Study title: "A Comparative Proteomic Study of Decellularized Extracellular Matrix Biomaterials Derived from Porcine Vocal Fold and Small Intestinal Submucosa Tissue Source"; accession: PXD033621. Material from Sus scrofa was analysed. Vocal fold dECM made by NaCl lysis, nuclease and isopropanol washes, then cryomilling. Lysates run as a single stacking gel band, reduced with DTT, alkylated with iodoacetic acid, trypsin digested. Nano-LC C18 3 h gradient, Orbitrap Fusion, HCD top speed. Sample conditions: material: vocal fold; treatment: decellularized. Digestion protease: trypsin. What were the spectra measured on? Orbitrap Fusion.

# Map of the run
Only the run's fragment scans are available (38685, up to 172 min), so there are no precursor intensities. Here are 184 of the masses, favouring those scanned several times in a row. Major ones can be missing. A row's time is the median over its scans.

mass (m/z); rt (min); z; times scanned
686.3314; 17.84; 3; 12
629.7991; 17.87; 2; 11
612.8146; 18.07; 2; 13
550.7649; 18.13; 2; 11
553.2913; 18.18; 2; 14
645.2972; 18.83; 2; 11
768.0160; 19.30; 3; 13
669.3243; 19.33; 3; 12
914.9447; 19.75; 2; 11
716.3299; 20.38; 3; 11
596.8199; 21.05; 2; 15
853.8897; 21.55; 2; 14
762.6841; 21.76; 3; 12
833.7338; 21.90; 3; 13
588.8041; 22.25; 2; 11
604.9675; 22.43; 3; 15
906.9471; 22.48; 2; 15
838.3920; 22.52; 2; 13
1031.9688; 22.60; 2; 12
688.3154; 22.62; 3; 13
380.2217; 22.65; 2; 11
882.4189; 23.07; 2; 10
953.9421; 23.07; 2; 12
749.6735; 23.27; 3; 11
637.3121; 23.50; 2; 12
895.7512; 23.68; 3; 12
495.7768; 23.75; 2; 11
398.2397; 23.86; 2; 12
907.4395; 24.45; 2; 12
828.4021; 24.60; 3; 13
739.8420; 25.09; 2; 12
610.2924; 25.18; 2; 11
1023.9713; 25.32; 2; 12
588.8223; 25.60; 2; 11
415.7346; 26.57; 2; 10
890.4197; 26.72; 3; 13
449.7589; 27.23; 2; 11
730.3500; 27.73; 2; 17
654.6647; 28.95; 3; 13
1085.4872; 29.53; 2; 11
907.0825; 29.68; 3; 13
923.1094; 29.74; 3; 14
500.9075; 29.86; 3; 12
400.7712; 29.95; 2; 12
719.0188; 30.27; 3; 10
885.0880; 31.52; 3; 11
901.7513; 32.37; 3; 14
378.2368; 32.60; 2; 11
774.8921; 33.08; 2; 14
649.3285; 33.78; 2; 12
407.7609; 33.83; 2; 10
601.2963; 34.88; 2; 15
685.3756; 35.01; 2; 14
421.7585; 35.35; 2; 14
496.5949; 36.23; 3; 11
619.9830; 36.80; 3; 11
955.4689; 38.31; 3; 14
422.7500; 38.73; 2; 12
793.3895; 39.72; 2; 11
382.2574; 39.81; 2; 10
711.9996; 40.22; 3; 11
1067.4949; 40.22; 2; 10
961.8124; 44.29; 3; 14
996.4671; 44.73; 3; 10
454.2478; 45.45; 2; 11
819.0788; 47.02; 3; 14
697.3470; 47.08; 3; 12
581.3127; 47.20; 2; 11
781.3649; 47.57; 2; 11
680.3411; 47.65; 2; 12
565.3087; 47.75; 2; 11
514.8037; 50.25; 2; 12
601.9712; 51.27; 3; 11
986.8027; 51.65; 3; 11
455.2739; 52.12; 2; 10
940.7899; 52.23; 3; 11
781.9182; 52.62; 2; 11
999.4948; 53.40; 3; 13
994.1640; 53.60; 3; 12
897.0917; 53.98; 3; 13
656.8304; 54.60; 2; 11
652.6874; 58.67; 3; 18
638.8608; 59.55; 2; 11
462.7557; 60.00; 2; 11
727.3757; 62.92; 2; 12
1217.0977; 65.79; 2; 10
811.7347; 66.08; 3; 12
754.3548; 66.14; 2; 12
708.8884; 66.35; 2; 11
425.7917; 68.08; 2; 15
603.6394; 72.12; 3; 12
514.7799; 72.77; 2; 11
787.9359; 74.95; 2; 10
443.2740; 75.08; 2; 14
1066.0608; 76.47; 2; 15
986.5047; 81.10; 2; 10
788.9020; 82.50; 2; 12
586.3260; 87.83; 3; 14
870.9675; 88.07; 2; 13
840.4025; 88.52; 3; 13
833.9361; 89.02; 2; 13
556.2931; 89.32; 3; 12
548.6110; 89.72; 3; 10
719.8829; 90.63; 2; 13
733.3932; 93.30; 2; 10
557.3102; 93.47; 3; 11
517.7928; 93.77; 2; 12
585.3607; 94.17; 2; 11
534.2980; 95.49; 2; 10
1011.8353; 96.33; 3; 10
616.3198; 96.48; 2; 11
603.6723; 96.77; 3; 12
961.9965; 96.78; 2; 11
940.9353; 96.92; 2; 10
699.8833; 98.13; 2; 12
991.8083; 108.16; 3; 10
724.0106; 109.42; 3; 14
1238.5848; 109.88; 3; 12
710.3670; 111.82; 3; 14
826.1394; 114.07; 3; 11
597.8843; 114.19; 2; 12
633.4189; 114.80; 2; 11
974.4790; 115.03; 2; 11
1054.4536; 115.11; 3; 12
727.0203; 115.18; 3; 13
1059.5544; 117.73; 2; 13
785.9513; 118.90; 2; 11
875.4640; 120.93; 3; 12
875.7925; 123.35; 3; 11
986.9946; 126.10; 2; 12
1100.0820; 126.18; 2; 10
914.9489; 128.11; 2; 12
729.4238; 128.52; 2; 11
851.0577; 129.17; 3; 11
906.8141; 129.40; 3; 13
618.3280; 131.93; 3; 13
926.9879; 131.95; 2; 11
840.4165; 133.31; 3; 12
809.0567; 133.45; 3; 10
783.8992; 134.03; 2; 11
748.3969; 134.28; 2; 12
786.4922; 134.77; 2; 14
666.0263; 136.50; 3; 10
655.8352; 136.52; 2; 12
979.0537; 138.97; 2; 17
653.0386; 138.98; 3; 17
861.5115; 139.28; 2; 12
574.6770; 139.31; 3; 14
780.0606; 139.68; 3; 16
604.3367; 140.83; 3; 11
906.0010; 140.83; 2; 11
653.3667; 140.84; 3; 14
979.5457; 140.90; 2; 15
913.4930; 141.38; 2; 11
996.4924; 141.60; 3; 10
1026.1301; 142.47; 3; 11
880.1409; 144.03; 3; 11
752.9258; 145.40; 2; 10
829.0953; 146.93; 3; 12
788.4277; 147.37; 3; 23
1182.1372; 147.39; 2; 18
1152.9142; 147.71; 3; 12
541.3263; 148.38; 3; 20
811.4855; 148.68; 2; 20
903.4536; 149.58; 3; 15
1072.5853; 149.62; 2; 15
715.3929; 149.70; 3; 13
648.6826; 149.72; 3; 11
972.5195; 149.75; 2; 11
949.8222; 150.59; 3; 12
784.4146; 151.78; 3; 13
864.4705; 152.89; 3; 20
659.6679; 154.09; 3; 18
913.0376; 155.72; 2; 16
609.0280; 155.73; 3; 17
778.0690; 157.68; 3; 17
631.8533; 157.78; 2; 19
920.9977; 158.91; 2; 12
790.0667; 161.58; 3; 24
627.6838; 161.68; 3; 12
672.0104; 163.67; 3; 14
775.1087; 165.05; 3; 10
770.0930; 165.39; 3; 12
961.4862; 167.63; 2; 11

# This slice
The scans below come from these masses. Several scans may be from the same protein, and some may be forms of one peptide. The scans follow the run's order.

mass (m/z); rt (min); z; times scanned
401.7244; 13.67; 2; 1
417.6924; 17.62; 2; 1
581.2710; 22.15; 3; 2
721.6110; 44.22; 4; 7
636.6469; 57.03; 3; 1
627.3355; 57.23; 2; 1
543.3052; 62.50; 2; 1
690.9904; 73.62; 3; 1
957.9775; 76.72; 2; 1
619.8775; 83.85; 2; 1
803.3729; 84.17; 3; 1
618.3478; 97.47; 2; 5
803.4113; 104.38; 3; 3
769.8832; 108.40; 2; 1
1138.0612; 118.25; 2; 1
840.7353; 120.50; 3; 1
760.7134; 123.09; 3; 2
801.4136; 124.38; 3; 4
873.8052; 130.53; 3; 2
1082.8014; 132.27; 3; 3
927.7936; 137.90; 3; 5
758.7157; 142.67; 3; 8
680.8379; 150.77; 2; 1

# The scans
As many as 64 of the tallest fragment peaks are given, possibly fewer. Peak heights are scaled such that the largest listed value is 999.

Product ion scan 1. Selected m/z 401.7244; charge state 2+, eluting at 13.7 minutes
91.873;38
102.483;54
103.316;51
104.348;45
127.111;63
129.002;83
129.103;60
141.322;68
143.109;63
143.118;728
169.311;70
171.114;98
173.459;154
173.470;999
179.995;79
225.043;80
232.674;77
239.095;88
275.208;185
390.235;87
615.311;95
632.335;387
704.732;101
Best candidate: AVNQDKK
Match confidence: very likely, 90%
Competing matches: none
Fragment assignments: 129.103 (y1-18), 143.118 (a2), 171.114 (b2), 275.208 (y2), 390.235 (y3), 615.311 (y5-17), 632.335 (y5)

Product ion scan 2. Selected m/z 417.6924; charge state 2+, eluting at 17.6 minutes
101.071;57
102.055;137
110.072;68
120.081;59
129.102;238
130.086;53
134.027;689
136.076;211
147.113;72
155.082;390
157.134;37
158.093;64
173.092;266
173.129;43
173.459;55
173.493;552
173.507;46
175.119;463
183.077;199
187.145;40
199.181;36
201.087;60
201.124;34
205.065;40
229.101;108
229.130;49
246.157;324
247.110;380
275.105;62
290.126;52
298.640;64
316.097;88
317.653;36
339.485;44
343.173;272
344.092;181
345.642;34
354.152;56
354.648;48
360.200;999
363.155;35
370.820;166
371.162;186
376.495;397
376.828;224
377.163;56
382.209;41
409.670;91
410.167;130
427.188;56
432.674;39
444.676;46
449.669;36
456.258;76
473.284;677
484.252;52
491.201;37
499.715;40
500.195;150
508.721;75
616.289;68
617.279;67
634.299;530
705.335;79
Best candidate: EAC(cm)LNAR
Match confidence: near certain, 99%
Competing matches: none
Fragment assignments: 102.055 (a1), 158.093 (y1-17), 173.092 (a2), 175.119 (y1), 183.077 (b2-18), 201.087 (b2), 229.130 (y2-17), 246.157 (y2), 247.110 (internal C(cm)L-28), 275.105 (internal C(cm)L), 317.653 (y5(2+)), 343.173 (y3-17), 344.092 (b3-18), 360.200 (y3), 456.258 (y4-17), 473.284 (y4), 634.299 (y5), 705.335 (y6)

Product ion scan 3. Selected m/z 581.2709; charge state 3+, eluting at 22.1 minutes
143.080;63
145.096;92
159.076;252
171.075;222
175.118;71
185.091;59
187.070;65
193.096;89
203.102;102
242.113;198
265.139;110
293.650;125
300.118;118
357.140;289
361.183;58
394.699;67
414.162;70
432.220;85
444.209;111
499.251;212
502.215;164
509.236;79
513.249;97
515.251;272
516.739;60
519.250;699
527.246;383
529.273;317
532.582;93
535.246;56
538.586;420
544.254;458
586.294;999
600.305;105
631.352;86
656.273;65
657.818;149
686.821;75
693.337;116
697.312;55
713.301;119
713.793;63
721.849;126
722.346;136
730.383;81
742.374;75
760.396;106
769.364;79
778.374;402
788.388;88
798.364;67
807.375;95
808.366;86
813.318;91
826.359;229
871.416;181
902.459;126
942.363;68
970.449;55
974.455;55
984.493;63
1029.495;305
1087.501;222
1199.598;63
Best candidate: no confident match

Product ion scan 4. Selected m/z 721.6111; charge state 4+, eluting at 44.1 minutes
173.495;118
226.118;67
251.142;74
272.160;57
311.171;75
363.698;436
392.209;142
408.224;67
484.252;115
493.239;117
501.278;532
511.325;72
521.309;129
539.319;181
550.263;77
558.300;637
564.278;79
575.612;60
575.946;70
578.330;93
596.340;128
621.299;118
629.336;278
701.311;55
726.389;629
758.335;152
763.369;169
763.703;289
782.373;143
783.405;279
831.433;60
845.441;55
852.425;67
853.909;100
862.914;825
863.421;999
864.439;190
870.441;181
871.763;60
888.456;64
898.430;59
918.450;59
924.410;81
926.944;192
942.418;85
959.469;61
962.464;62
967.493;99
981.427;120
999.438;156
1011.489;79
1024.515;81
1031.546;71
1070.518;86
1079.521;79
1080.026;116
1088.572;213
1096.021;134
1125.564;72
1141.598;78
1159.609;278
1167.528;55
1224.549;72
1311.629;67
Best candidate: (pyro)-QVQQELQELEM(ox)QIQQLSSELQAQR
Match confidence: long shot, 30%
Competing matches: something else [likely, 70%]
Fragment assignments: 311.171 (a3), 363.698 (y6-18(2+)), 726.389 (y6-18), 831.433 (y7), 918.450 (y8), 1031.546 (y9), 1079.521 (b9), 1141.598 (y10-18), 1159.609 (y10)

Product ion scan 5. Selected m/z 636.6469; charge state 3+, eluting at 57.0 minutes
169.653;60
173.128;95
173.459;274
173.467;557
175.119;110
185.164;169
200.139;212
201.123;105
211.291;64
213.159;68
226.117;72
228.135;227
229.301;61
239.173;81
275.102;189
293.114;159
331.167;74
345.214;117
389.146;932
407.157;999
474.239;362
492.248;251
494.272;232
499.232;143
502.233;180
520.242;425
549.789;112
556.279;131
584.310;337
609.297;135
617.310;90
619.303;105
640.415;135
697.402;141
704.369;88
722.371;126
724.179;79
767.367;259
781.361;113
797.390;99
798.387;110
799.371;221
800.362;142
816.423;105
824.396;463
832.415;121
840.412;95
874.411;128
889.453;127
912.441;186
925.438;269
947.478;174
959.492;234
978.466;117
Best candidate: FNHDATLLATGGTDGYVR
Match confidence: very likely, 90%
Competing matches: none
Fragment assignments: 175.119 (y1), 492.248 (b9(2+)), 494.272 (y4), 609.297 (y5), 767.367 (y7), 781.361 (b7-18), 799.371 (b7), 824.396 (y8), 925.438 (y9), 978.466 (y10-18)

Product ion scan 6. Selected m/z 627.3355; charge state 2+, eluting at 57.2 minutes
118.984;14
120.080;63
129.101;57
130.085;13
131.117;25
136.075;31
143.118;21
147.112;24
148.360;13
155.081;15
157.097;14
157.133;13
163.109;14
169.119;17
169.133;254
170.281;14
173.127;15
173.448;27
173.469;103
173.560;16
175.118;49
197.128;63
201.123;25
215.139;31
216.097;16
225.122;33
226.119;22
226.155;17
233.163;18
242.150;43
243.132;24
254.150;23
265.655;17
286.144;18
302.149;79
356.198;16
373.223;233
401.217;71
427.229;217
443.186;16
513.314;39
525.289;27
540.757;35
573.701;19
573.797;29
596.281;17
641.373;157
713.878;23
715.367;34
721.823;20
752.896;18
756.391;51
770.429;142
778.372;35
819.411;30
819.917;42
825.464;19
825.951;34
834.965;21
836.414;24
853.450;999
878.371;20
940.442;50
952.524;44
Best candidate: FGPVPDQPAGLR
Match confidence: near certain, 99%
Competing matches: none
Fragment assignments: 120.080 (imm. F), 155.081 (internal GP), 169.133 (internal PV-28), 175.118 (y1), 197.128 (internal PV), 226.119 (internal QP), 242.150 (internal AGL), 254.150 (internal GPV), 302.149 (b3), 373.223 (a4), 401.217 (b4), 427.229 (y8(2+)), 513.314 (y5), 525.289 (y10(2+)), 641.373 (y6), 756.391 (y7), 853.450 (y8), 952.524 (y9)

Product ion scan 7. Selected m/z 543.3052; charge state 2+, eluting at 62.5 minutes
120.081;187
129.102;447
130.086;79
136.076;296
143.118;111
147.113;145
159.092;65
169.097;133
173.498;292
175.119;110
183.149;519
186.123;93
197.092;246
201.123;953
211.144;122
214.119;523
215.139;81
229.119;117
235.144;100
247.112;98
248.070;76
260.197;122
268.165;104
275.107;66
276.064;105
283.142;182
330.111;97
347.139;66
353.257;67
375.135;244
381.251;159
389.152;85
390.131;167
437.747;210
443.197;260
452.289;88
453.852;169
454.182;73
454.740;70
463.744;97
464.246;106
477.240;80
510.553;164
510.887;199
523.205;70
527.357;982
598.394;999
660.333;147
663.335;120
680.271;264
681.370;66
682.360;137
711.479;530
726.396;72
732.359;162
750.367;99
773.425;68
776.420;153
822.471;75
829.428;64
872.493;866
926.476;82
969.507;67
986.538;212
Best candidate: VNC(cm)LAPGLIK
Match confidence: near certain, 99%
Competing matches: none
Fragment assignments: 129.102 (y1-18), 130.086 (y1-17), 147.113 (y1), 186.123 (a2), 197.092 (b2-17), 214.119 (b2), 260.197 (y2), 268.165 (internal PGL), 347.139 (a3), 375.135 (b3), 381.251 (internal PGLI), 389.152 (internal NC(cm)L), 443.197 (internal C(cm)LAP), 527.357 (y5), 598.394 (y6), 711.479 (y7), 872.493 (y8), 969.507 (y9-17), 986.538 (y9)

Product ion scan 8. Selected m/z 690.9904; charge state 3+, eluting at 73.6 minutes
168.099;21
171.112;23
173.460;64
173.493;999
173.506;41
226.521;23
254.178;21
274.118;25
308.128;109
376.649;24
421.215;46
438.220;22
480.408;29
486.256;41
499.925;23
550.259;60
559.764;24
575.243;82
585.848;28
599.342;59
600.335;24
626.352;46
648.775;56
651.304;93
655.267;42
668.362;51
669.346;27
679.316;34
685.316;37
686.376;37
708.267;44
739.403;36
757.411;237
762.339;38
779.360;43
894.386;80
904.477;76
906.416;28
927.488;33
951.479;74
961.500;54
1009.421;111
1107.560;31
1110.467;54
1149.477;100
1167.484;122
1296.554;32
Best candidate: KEDLISAFGTDDQTEIC(cm)K
Match confidence: near certain, 99%
Competing matches: none
Fragment assignments: 308.128 (y2), 421.215 (y3), 486.256 (b4), 550.259 (y4), 575.243 (y10-18(2+)), 599.342 (b5), 648.775 (y11-18(2+)), 651.304 (y5), 668.362 (b6-18), 669.346 (b6-17), 685.316 (parent-17(3+)), 686.376 (b6), 739.403 (b7-18), 757.411 (b7), 762.339 (y6-17), 779.360 (y6), 894.386 (y7), 904.477 (b8), 961.500 (b9), 1009.421 (y8), 1110.467 (y9), 1149.477 (y10-18), 1167.484 (y10), 1296.554 (y11-18)

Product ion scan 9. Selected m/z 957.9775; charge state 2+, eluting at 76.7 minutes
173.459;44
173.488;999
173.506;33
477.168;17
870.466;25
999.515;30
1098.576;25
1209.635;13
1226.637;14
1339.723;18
Best candidate: VC(cm)SEVLQVEPDNVNALK
Match confidence: very likely, 90%
Competing matches: none
Fragment assignments: 477.168 (b4), 870.466 (y8), 999.515 (y9), 1098.576 (y10), 1226.637 (y11), 1339.723 (y12)

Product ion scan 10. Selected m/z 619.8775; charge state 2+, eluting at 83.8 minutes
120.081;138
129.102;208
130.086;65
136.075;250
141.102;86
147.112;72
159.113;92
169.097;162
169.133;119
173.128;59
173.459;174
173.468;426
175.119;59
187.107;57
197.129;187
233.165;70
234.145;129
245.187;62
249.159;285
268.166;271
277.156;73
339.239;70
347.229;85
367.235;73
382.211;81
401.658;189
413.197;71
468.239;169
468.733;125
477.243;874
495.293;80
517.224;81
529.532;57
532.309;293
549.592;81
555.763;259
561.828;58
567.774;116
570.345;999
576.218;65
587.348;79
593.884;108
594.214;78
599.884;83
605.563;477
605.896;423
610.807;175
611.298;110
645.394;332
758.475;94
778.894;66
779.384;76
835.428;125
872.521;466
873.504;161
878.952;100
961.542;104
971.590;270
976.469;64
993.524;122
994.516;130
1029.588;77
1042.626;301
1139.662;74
Best candidate: VPAVNILGQLSK
Match confidence: near certain, 99%
Competing matches: none
Fragment assignments: 129.102 (y1-18), 130.086 (y1-17), 147.112 (y1), 169.133 (a2), 197.129 (b2), 234.145 (y2), 268.166 (b3), 339.239 (a4), 347.229 (y3), 367.235 (b4), 382.211 (internal PAVN), 495.293 (internal PAVNI), 532.309 (y5), 561.828 (y11-17(2+)), 570.345 (y11(2+)), 645.394 (y6), 758.475 (y7), 872.521 (y8), 971.590 (y9), 1042.626 (y10)

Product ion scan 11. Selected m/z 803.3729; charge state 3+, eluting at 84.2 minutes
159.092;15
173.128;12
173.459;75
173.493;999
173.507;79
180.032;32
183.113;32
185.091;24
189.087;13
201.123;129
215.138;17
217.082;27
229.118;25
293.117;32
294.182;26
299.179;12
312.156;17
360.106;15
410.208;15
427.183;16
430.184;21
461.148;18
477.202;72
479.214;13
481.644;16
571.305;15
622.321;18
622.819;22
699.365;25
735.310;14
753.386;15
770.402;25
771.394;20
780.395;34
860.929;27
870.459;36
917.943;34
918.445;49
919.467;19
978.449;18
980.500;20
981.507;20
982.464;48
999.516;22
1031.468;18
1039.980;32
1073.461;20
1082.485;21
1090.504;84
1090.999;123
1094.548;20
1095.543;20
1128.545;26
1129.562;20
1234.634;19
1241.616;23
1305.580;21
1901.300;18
Best candidate: EVTDEDLNNHFNSLGSNDLKF
Match confidence: very likely, 90%
Competing matches: none
Fragment assignments: 201.123 (a2), 229.118 (b2), 294.182 (y2), 312.156 (b3-18), 427.183 (b4-18), 780.395 (y7), 917.943 (y16(2+)), 918.445 (y16(2+)+i), 980.500 (y9), 981.507 (y9+i), 982.464 (y17(2+)), 1031.468 (y18-17(2+)), 1039.980 (y18(2+)), 1090.504 (y19(2+)), 1090.999 (y19(2+)+i), 1094.548 (y10), 1095.543 (y10+i), 1241.616 (y11)

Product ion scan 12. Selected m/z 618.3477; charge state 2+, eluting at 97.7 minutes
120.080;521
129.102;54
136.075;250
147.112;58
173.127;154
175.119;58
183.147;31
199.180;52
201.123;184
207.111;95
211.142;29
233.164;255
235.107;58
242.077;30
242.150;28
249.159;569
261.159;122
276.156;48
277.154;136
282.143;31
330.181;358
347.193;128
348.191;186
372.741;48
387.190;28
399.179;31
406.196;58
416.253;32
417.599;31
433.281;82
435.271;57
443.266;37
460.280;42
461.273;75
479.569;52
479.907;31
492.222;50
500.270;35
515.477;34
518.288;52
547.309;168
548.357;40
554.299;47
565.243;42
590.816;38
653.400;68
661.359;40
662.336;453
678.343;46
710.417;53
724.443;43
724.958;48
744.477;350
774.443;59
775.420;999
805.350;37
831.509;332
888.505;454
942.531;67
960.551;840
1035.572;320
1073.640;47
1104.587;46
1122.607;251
Best candidate: ISFIKEEEIK
Match confidence: likely, 65%
Competing matches: ISFKIEEEIK [long shot, 5%]; something else [long shot, 30%]
Fragment assignments under the best match: 120.080 (imm. F), 129.102 (y1-18), 147.112 (y1), 173.127 (a2), 201.123 (b2), 207.111 (internal SF-28), 233.164 (internal FI-28), 235.107 (internal SF), 261.159 (internal FI), 330.181 (b3-18), 348.191 (b3), 387.190 (internal KEE), 433.281 (a4), 443.266 (b4-18), 461.273 (b4), 500.270 (y4-18), 518.288 (y4), 775.420 (y6), 888.505 (y7), 1035.572 (y8), 1104.587 (y9-18), 1122.607 (y9)

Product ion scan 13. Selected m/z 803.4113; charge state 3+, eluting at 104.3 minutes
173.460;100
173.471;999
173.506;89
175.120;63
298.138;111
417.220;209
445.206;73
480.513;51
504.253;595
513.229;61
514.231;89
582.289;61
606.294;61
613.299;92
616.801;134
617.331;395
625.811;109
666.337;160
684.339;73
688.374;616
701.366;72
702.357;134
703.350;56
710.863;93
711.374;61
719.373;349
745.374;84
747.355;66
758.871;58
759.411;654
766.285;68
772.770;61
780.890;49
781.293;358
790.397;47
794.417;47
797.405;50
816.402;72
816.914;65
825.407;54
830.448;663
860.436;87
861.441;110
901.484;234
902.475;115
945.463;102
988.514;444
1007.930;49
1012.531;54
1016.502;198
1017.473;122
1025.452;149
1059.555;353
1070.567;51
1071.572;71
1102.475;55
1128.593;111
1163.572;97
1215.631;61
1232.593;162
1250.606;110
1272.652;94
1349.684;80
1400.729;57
Best candidate: KNFESLPEAFSVASAAAALSQNR
Match confidence: near certain, 99%
Competing matches: none
Fragment assignments: 175.120 (y1), 298.138 (internal PEA), 417.220 (y3), 445.206 (internal PEAF), 504.253 (y4), 582.289 (b10(2+)), 606.294 (b5), 616.801 (b11-18(2+)), 617.331 (y5), 625.811 (b11(2+)), 666.337 (b12-18(2+)), 688.374 (y6), 701.366 (b6-18), 710.863 (b13(2+)), 719.373 (b6), 745.374 (b14-18(2+)), 759.411 (y7), 780.890 (b15-18(2+)), 797.405 (parent-18(3+)), 816.402 (b16-18(2+)), 825.407 (b16(2+)), 830.448 (y8), 901.484 (y9), 945.463 (b8), 988.514 (y10), 1016.502 (b9), 1059.555 (y11), 1163.572 (b10), 1232.593 (b11-18), 1250.606 (b11), 1349.684 (b12)

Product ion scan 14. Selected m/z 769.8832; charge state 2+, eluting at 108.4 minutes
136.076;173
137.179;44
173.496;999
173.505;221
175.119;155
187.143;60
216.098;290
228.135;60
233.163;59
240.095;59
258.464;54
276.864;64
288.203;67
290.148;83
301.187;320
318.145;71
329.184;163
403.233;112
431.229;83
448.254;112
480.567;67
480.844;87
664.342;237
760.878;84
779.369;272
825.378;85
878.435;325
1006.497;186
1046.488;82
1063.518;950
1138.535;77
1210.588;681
Best candidate: TGGLFGQVDNFLDR
Match confidence: near certain, 99%
Competing matches: none
Fragment assignments: 175.119 (y1), 216.098 (b3), 228.135 (internal QV), 290.148 (y2), 301.187 (a4), 329.184 (b4), 403.233 (y3), 664.342 (y5), 760.878 (parent-18(2+)), 779.369 (y6), 878.435 (y7), 1006.497 (y8), 1046.488 (y9-17), 1063.518 (y9), 1210.588 (y10)

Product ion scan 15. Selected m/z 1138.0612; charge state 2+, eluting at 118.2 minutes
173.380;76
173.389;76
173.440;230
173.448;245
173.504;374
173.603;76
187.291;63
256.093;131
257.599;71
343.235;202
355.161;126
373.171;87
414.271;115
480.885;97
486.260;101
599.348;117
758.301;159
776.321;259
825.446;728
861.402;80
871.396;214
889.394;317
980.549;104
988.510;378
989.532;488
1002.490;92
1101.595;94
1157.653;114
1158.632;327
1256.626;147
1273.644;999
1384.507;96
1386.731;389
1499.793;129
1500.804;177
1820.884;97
Best candidate: DGTVLC(cm)ELIN(deam)GLYPEGQAPVK
Match confidence: near certain, 98%
Competing matches: none
Fragment assignments: 256.093 (b3-18), 343.235 (y3), 355.161 (b4-18), 373.171 (b4), 414.271 (y4), 486.260 (b5), 599.348 (y6), 758.301 (b7-18), 776.321 (b7), 825.446 (y8), 861.402 (a8), 871.396 (b8-18), 889.394 (b8), 988.510 (y9), 1002.490 (b9), 1101.595 (y10), 1158.632 (y11), 1256.626 (y12-17), 1273.644 (y12), 1386.731 (y13), 1499.793 (y14), 1500.804 (y14+i)

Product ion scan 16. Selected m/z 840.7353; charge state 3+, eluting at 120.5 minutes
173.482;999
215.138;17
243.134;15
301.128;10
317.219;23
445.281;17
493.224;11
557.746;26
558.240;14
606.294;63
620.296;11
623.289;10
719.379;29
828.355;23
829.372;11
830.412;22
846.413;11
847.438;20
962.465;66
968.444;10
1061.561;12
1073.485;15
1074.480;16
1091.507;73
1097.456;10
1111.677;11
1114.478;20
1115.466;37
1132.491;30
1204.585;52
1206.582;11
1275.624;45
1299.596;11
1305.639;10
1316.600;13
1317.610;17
Best candidate: WNTDNTLGTEIAIEDQIC(cm)QGLK
Match confidence: near certain, 99%
Competing matches: none
Fragment assignments: 301.128 (b2), 317.219 (y3), 445.281 (y4), 606.294 (y5), 719.379 (y6), 828.355 (b7-17), 830.412 (y7-17), 847.438 (y7), 962.465 (y8), 1073.485 (y9-18), 1074.480 (y9-17), 1091.507 (y9), 1114.478 (b10-18), 1115.466 (b10-17), 1132.491 (b10), 1204.585 (y10), 1275.624 (y11), 1299.596 (b12-17), 1316.600 (b12), 1317.610 (b12+i)

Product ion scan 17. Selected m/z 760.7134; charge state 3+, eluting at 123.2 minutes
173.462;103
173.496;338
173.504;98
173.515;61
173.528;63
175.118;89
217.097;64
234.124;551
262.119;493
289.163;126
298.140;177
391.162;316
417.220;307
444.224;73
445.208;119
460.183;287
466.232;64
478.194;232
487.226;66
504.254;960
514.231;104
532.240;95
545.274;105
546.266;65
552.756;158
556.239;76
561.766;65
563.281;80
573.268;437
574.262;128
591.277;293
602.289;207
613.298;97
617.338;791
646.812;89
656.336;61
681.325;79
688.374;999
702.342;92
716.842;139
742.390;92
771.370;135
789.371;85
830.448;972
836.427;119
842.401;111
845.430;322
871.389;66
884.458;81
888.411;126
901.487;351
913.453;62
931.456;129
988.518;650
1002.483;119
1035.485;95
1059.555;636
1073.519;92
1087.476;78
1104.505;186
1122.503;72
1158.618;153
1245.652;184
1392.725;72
Compared with scan 13, this peptide measures about 128.09 Da lighter. Recurring here: that scan's y3, y4, y5, y6, y8, y9, y10 and y11. Shifted by that mass: that scan's b5 to 478.194 (b4 here), b6 to 591.277 (b5 here), b9 to 888.411 (b8 here), b10 to 1035.485 (b9 here), b11 to 1122.503 (b10 here).
Best candidate: NFESLPEAFSVASAAAALSQNR
Match confidence: near certain, 99%
Competing matches: none
Fragment assignments: 175.118 (y1), 234.124 (a2), 262.119 (b2), 289.163 (y2), 298.140 (internal PEA), 391.162 (b3), 417.220 (y3), 445.208 (internal PEAF), 460.183 (b4-18), 478.194 (b4), 487.226 (y4-17), 504.254 (y4), 532.240 (internal PEAFS), 563.281 (a5), 573.268 (b5-18), 591.277 (b5), 617.338 (y5), 688.374 (y6), 742.390 (y7-17), 830.448 (y8), 836.427 (y17-18(2+)), 845.430 (y17(2+)), 871.389 (b8-17), 884.458 (y9-17), 888.411 (b8), 901.487 (y9), 988.518 (y10), 1035.485 (b9), 1059.555 (y11), 1104.505 (b10-18), 1122.503 (b10), 1158.618 (y12), 1245.652 (y13), 1392.725 (y14)

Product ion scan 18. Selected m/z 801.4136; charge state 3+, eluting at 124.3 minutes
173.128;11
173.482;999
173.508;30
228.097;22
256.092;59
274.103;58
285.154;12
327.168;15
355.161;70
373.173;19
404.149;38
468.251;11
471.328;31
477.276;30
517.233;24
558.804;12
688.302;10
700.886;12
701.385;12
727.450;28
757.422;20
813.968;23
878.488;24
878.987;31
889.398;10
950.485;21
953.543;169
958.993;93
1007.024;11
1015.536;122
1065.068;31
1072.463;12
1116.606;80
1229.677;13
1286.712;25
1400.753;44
Relative to scan 15, this peptide measures about 127.11 Da heavier. Recurring here: that scan's b4 and b8. Shifted by that mass: scan 15's y12 to 1400.753 (y13 here).
Best candidate: DGTVLC(cm)ELINGLYPEGQAPVKK
Match confidence: near certain, 99%
Competing matches: none
Fragment assignments: 256.092 (b3-18), 274.103 (b3), 285.154 (internal ING), 355.161 (b4-18), 373.173 (b4), 404.149 (internal LC(cm)E), 468.251 (b5-18), 471.328 (y4), 477.276 (y9(2+)), 517.233 (internal LC(cm)EL), 558.804 (y10(2+)), 700.886 (y13(2+)), 701.385 (y13(2+)+i), 727.450 (y7), 757.422 (y14(2+)), 813.968 (y15(2+)), 878.488 (y16(2+)), 878.987 (y16(2+)+i), 889.398 (b8), 950.485 (y17-17(2+)), 953.543 (y9), 958.993 (y17(2+)), 1007.024 (y18-17(2+)), 1015.536 (y18(2+)), 1065.068 (y19(2+)), 1116.606 (y10), 1229.677 (y11), 1286.712 (y12), 1400.753 (y13)

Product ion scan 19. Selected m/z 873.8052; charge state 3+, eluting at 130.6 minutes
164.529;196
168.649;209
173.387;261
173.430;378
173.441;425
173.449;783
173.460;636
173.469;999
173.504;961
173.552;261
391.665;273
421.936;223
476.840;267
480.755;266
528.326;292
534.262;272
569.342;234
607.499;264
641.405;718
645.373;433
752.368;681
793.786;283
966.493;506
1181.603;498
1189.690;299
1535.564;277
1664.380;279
Best candidate: IPIGFIPLGQTSTLSQTLFAESGNK
Match confidence: very likely, 90%
Competing matches: none
Fragment assignments: 528.326 (b5), 534.262 (y5), 641.405 (b6), 752.368 (y7), 966.493 (y9), 1181.603 (y11)

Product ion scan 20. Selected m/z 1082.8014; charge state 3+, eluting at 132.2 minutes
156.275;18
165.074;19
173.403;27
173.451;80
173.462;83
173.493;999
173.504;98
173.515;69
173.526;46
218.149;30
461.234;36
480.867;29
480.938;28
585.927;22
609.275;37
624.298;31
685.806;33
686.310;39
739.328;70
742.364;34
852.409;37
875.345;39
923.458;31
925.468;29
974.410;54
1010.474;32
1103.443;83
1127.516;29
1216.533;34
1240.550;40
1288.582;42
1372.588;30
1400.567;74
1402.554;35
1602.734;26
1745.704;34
Best candidate: C(cm)HQYDGLVELATIC(cm)ALC(cm)NDSALDYNEAK
Match confidence: very likely, 90%
Competing matches: none
Fragment assignments: 218.149 (y2), 461.234 (y4), 624.298 (y5), 685.806 (b12-18(2+)), 686.310 (b12-17(2+)), 739.328 (y6), 852.409 (y7), 875.345 (b7), 923.458 (y8), 974.410 (b8), 1010.474 (y9), 1103.443 (b9), 1216.533 (b10), 1400.567 (y12), 1745.704 (y15)

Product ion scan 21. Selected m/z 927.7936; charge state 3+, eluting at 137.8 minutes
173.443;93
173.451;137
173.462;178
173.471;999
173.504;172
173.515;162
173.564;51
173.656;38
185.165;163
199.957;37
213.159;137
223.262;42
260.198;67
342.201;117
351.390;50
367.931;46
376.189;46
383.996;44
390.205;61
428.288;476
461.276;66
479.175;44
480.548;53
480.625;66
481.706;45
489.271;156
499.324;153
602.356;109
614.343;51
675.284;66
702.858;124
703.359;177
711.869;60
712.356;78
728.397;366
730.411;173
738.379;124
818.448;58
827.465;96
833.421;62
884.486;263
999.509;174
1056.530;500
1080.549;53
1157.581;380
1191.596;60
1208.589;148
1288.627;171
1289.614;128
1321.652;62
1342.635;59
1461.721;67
Best candidate: IVEFLQSFDEITAMTGDGVNDAPALK
Match confidence: near certain, 99%
Competing matches: none
Fragment assignments: 185.165 (a2), 213.159 (b2), 260.198 (y2), 342.201 (b3), 376.189 (internal VEF), 390.205 (internal EFL), 428.288 (y4), 461.276 (a4), 479.175 (internal SFDE), 489.271 (b4), 499.324 (y5), 602.356 (b5), 614.343 (y6), 728.397 (y7), 730.411 (b6), 827.465 (y8), 884.486 (y9), 999.509 (y10), 1056.530 (y11), 1157.581 (y12), 1208.589 (b10), 1288.627 (y13), 1321.652 (b11), 1342.635 (y14-17)

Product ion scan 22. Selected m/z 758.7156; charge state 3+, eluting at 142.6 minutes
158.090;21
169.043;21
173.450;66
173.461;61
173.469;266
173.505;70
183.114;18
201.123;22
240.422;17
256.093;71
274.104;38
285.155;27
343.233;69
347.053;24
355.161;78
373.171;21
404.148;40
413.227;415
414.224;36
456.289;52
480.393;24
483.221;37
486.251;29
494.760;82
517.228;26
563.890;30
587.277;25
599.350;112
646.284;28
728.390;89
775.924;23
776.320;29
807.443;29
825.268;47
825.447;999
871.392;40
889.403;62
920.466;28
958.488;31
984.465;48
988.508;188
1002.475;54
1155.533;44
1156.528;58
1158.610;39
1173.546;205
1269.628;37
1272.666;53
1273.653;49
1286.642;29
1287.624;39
Against scan 15, this peptide measures about 0.98 Da lighter. Shared peaks include scan 15's b7, b8, b9, y3, y6, y8, y9 and y11. Shifted by that mass: scan 15's y12 to 1272.666.
Best candidate: DGTVLC(cm)ELINGLYPEGQAPVK
Match confidence: near certain, 99%
Competing matches: none
Fragment assignments: 183.114 (internal TV-18), 201.123 (internal TV), 256.093 (b3-18), 274.104 (b3), 285.155 (internal ING), 343.233 (y3), 355.161 (b4-18), 373.171 (b4), 404.148 (internal LC(cm)E), 413.227 (y8(2+)), 483.221 (internal PEGQA), 486.251 (b5), 494.760 (y9(2+)), 599.350 (y6), 728.390 (y7), 776.320 (b7), 807.443 (y8-18), 825.447 (y8), 871.392 (b8-18), 889.403 (b8), 984.465 (b9-18), 988.508 (y9), 1002.475 (b9), 1155.533 (b11-18), 1156.528 (b11-17), 1158.610 (y11), 1173.546 (b11), 1272.666 (y12), 1286.642 (b12)

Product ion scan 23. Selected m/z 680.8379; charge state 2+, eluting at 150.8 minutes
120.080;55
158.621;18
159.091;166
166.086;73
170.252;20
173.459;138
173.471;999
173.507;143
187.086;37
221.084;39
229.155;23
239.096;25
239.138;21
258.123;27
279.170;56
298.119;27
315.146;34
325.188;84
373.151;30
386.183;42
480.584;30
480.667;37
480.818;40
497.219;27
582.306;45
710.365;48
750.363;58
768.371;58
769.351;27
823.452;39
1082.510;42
Best candidate: WNGKGSFGTFLF
Match confidence: toss-up, 60%
Competing matches: something else [toss-up, 40%]
Fragment assignments: 120.080 (imm. F), 159.091 (imm. W), 166.086 (y1), 279.170 (y2), 1082.510 (b10)

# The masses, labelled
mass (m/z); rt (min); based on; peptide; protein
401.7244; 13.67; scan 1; AVNQDKK; ATP2A2 (or a close relative)
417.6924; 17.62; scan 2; EAC(cm)LNAR; ATP2A2
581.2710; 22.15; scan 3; unknown; -
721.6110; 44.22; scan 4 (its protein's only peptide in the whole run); (pyro)-QVQQELQELEM(ox)QIQQLSSELQAQR (only a guess); SFI1, if the peptide is right (rests on one peptide)
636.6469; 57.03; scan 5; FNHDATLLATGGTDGYVR; Prolactin regulatory element-binding protein (A0A480ZCW0)
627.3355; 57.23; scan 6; FGPVPDQPAGLR; Prolactin regulatory element-binding protein (A0A480ZCW0)
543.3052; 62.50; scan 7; VNC(cm)LAPGLIK; DHRS4
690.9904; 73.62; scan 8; KEDLISAFGTDDQTEIC(cm)K; SBDS
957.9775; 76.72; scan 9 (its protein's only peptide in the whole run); VC(cm)SEVLQVEPDNVNALK; DnaJ homolog subfamily C member 3 (A0A8D0P7N9) (rests on one peptide)
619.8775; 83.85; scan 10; VPAVNILGQLSK; KNSTRN
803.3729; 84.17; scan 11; EVTDEDLNNHFNSLGSNDLKF; HIBCH
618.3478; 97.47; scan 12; ISFIKEEEIK (uncertain); -
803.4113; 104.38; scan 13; KNFESLPEAFSVASAAAALSQNR; RPN2
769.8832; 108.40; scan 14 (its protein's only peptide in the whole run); TGGLFGQVDNFLDR; CACNA1S (rests on one peptide)
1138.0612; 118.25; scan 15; DGTVLC(cm)ELIN(deam)GLYPEGQAPVK; TAGLN2
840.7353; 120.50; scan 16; WNTDNTLGTEIAIEDQIC(cm)QGLK; VDAC2
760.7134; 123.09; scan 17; NFESLPEAFSVASAAAALSQNR; RPN2
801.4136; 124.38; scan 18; DGTVLC(cm)ELINGLYPEGQAPVKK; TAGLN2
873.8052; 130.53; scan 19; IPIGFIPLGQTSTLSQTLFAESGNK; Acylglycerol kinase, mitochondrial (A0A4X1V2B5)
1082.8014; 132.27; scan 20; C(cm)HQYDGLVELATIC(cm)ALC(cm)NDSALDYNEAK; ATP2A2
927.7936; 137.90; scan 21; IVEFLQSFDEITAMTGDGVNDAPALK; ATP2A2
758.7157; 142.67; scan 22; DGTVLC(cm)ELINGLYPEGQAPVK; TAGLN2
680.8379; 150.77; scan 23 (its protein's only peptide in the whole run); WNGKGSFGTFLF (uncertain); SHC SH2 domain-binding protein 1 (A0A8D1HCD5), if the peptide is right (rests on one peptide)

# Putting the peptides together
- Scans 1, 2, 20 and 21: 4 peptides of Sarcoplasmic/endoplasmic reticulum calcium ATPase 2 (ATP2A2, P11607). These scans cover residues 199-205, 404-431, 667-673 and 686-711 of its 1042 residues. 1 of the peptides could also come from a close relative.
- Scans 5 and 6: 2 peptides of Prolactin regulatory element-binding protein (A0A480ZCW0). These scans cover residues 256-273 and 346-357 of its 511 residues.
- Scans 13 and 17: 2 peptides of Dolichyl-diphosphooligosaccharide--protein glycosyltransferase subunit 2 (RPN2, Q9GL01). These scans cover residues 245-267 of its 629 residues.
- Scans 15, 18 and 22: 2 peptides of Transgelin (TAGLN2, A0A4X1VW58). These scans cover residues 82-103 of its 223 residues.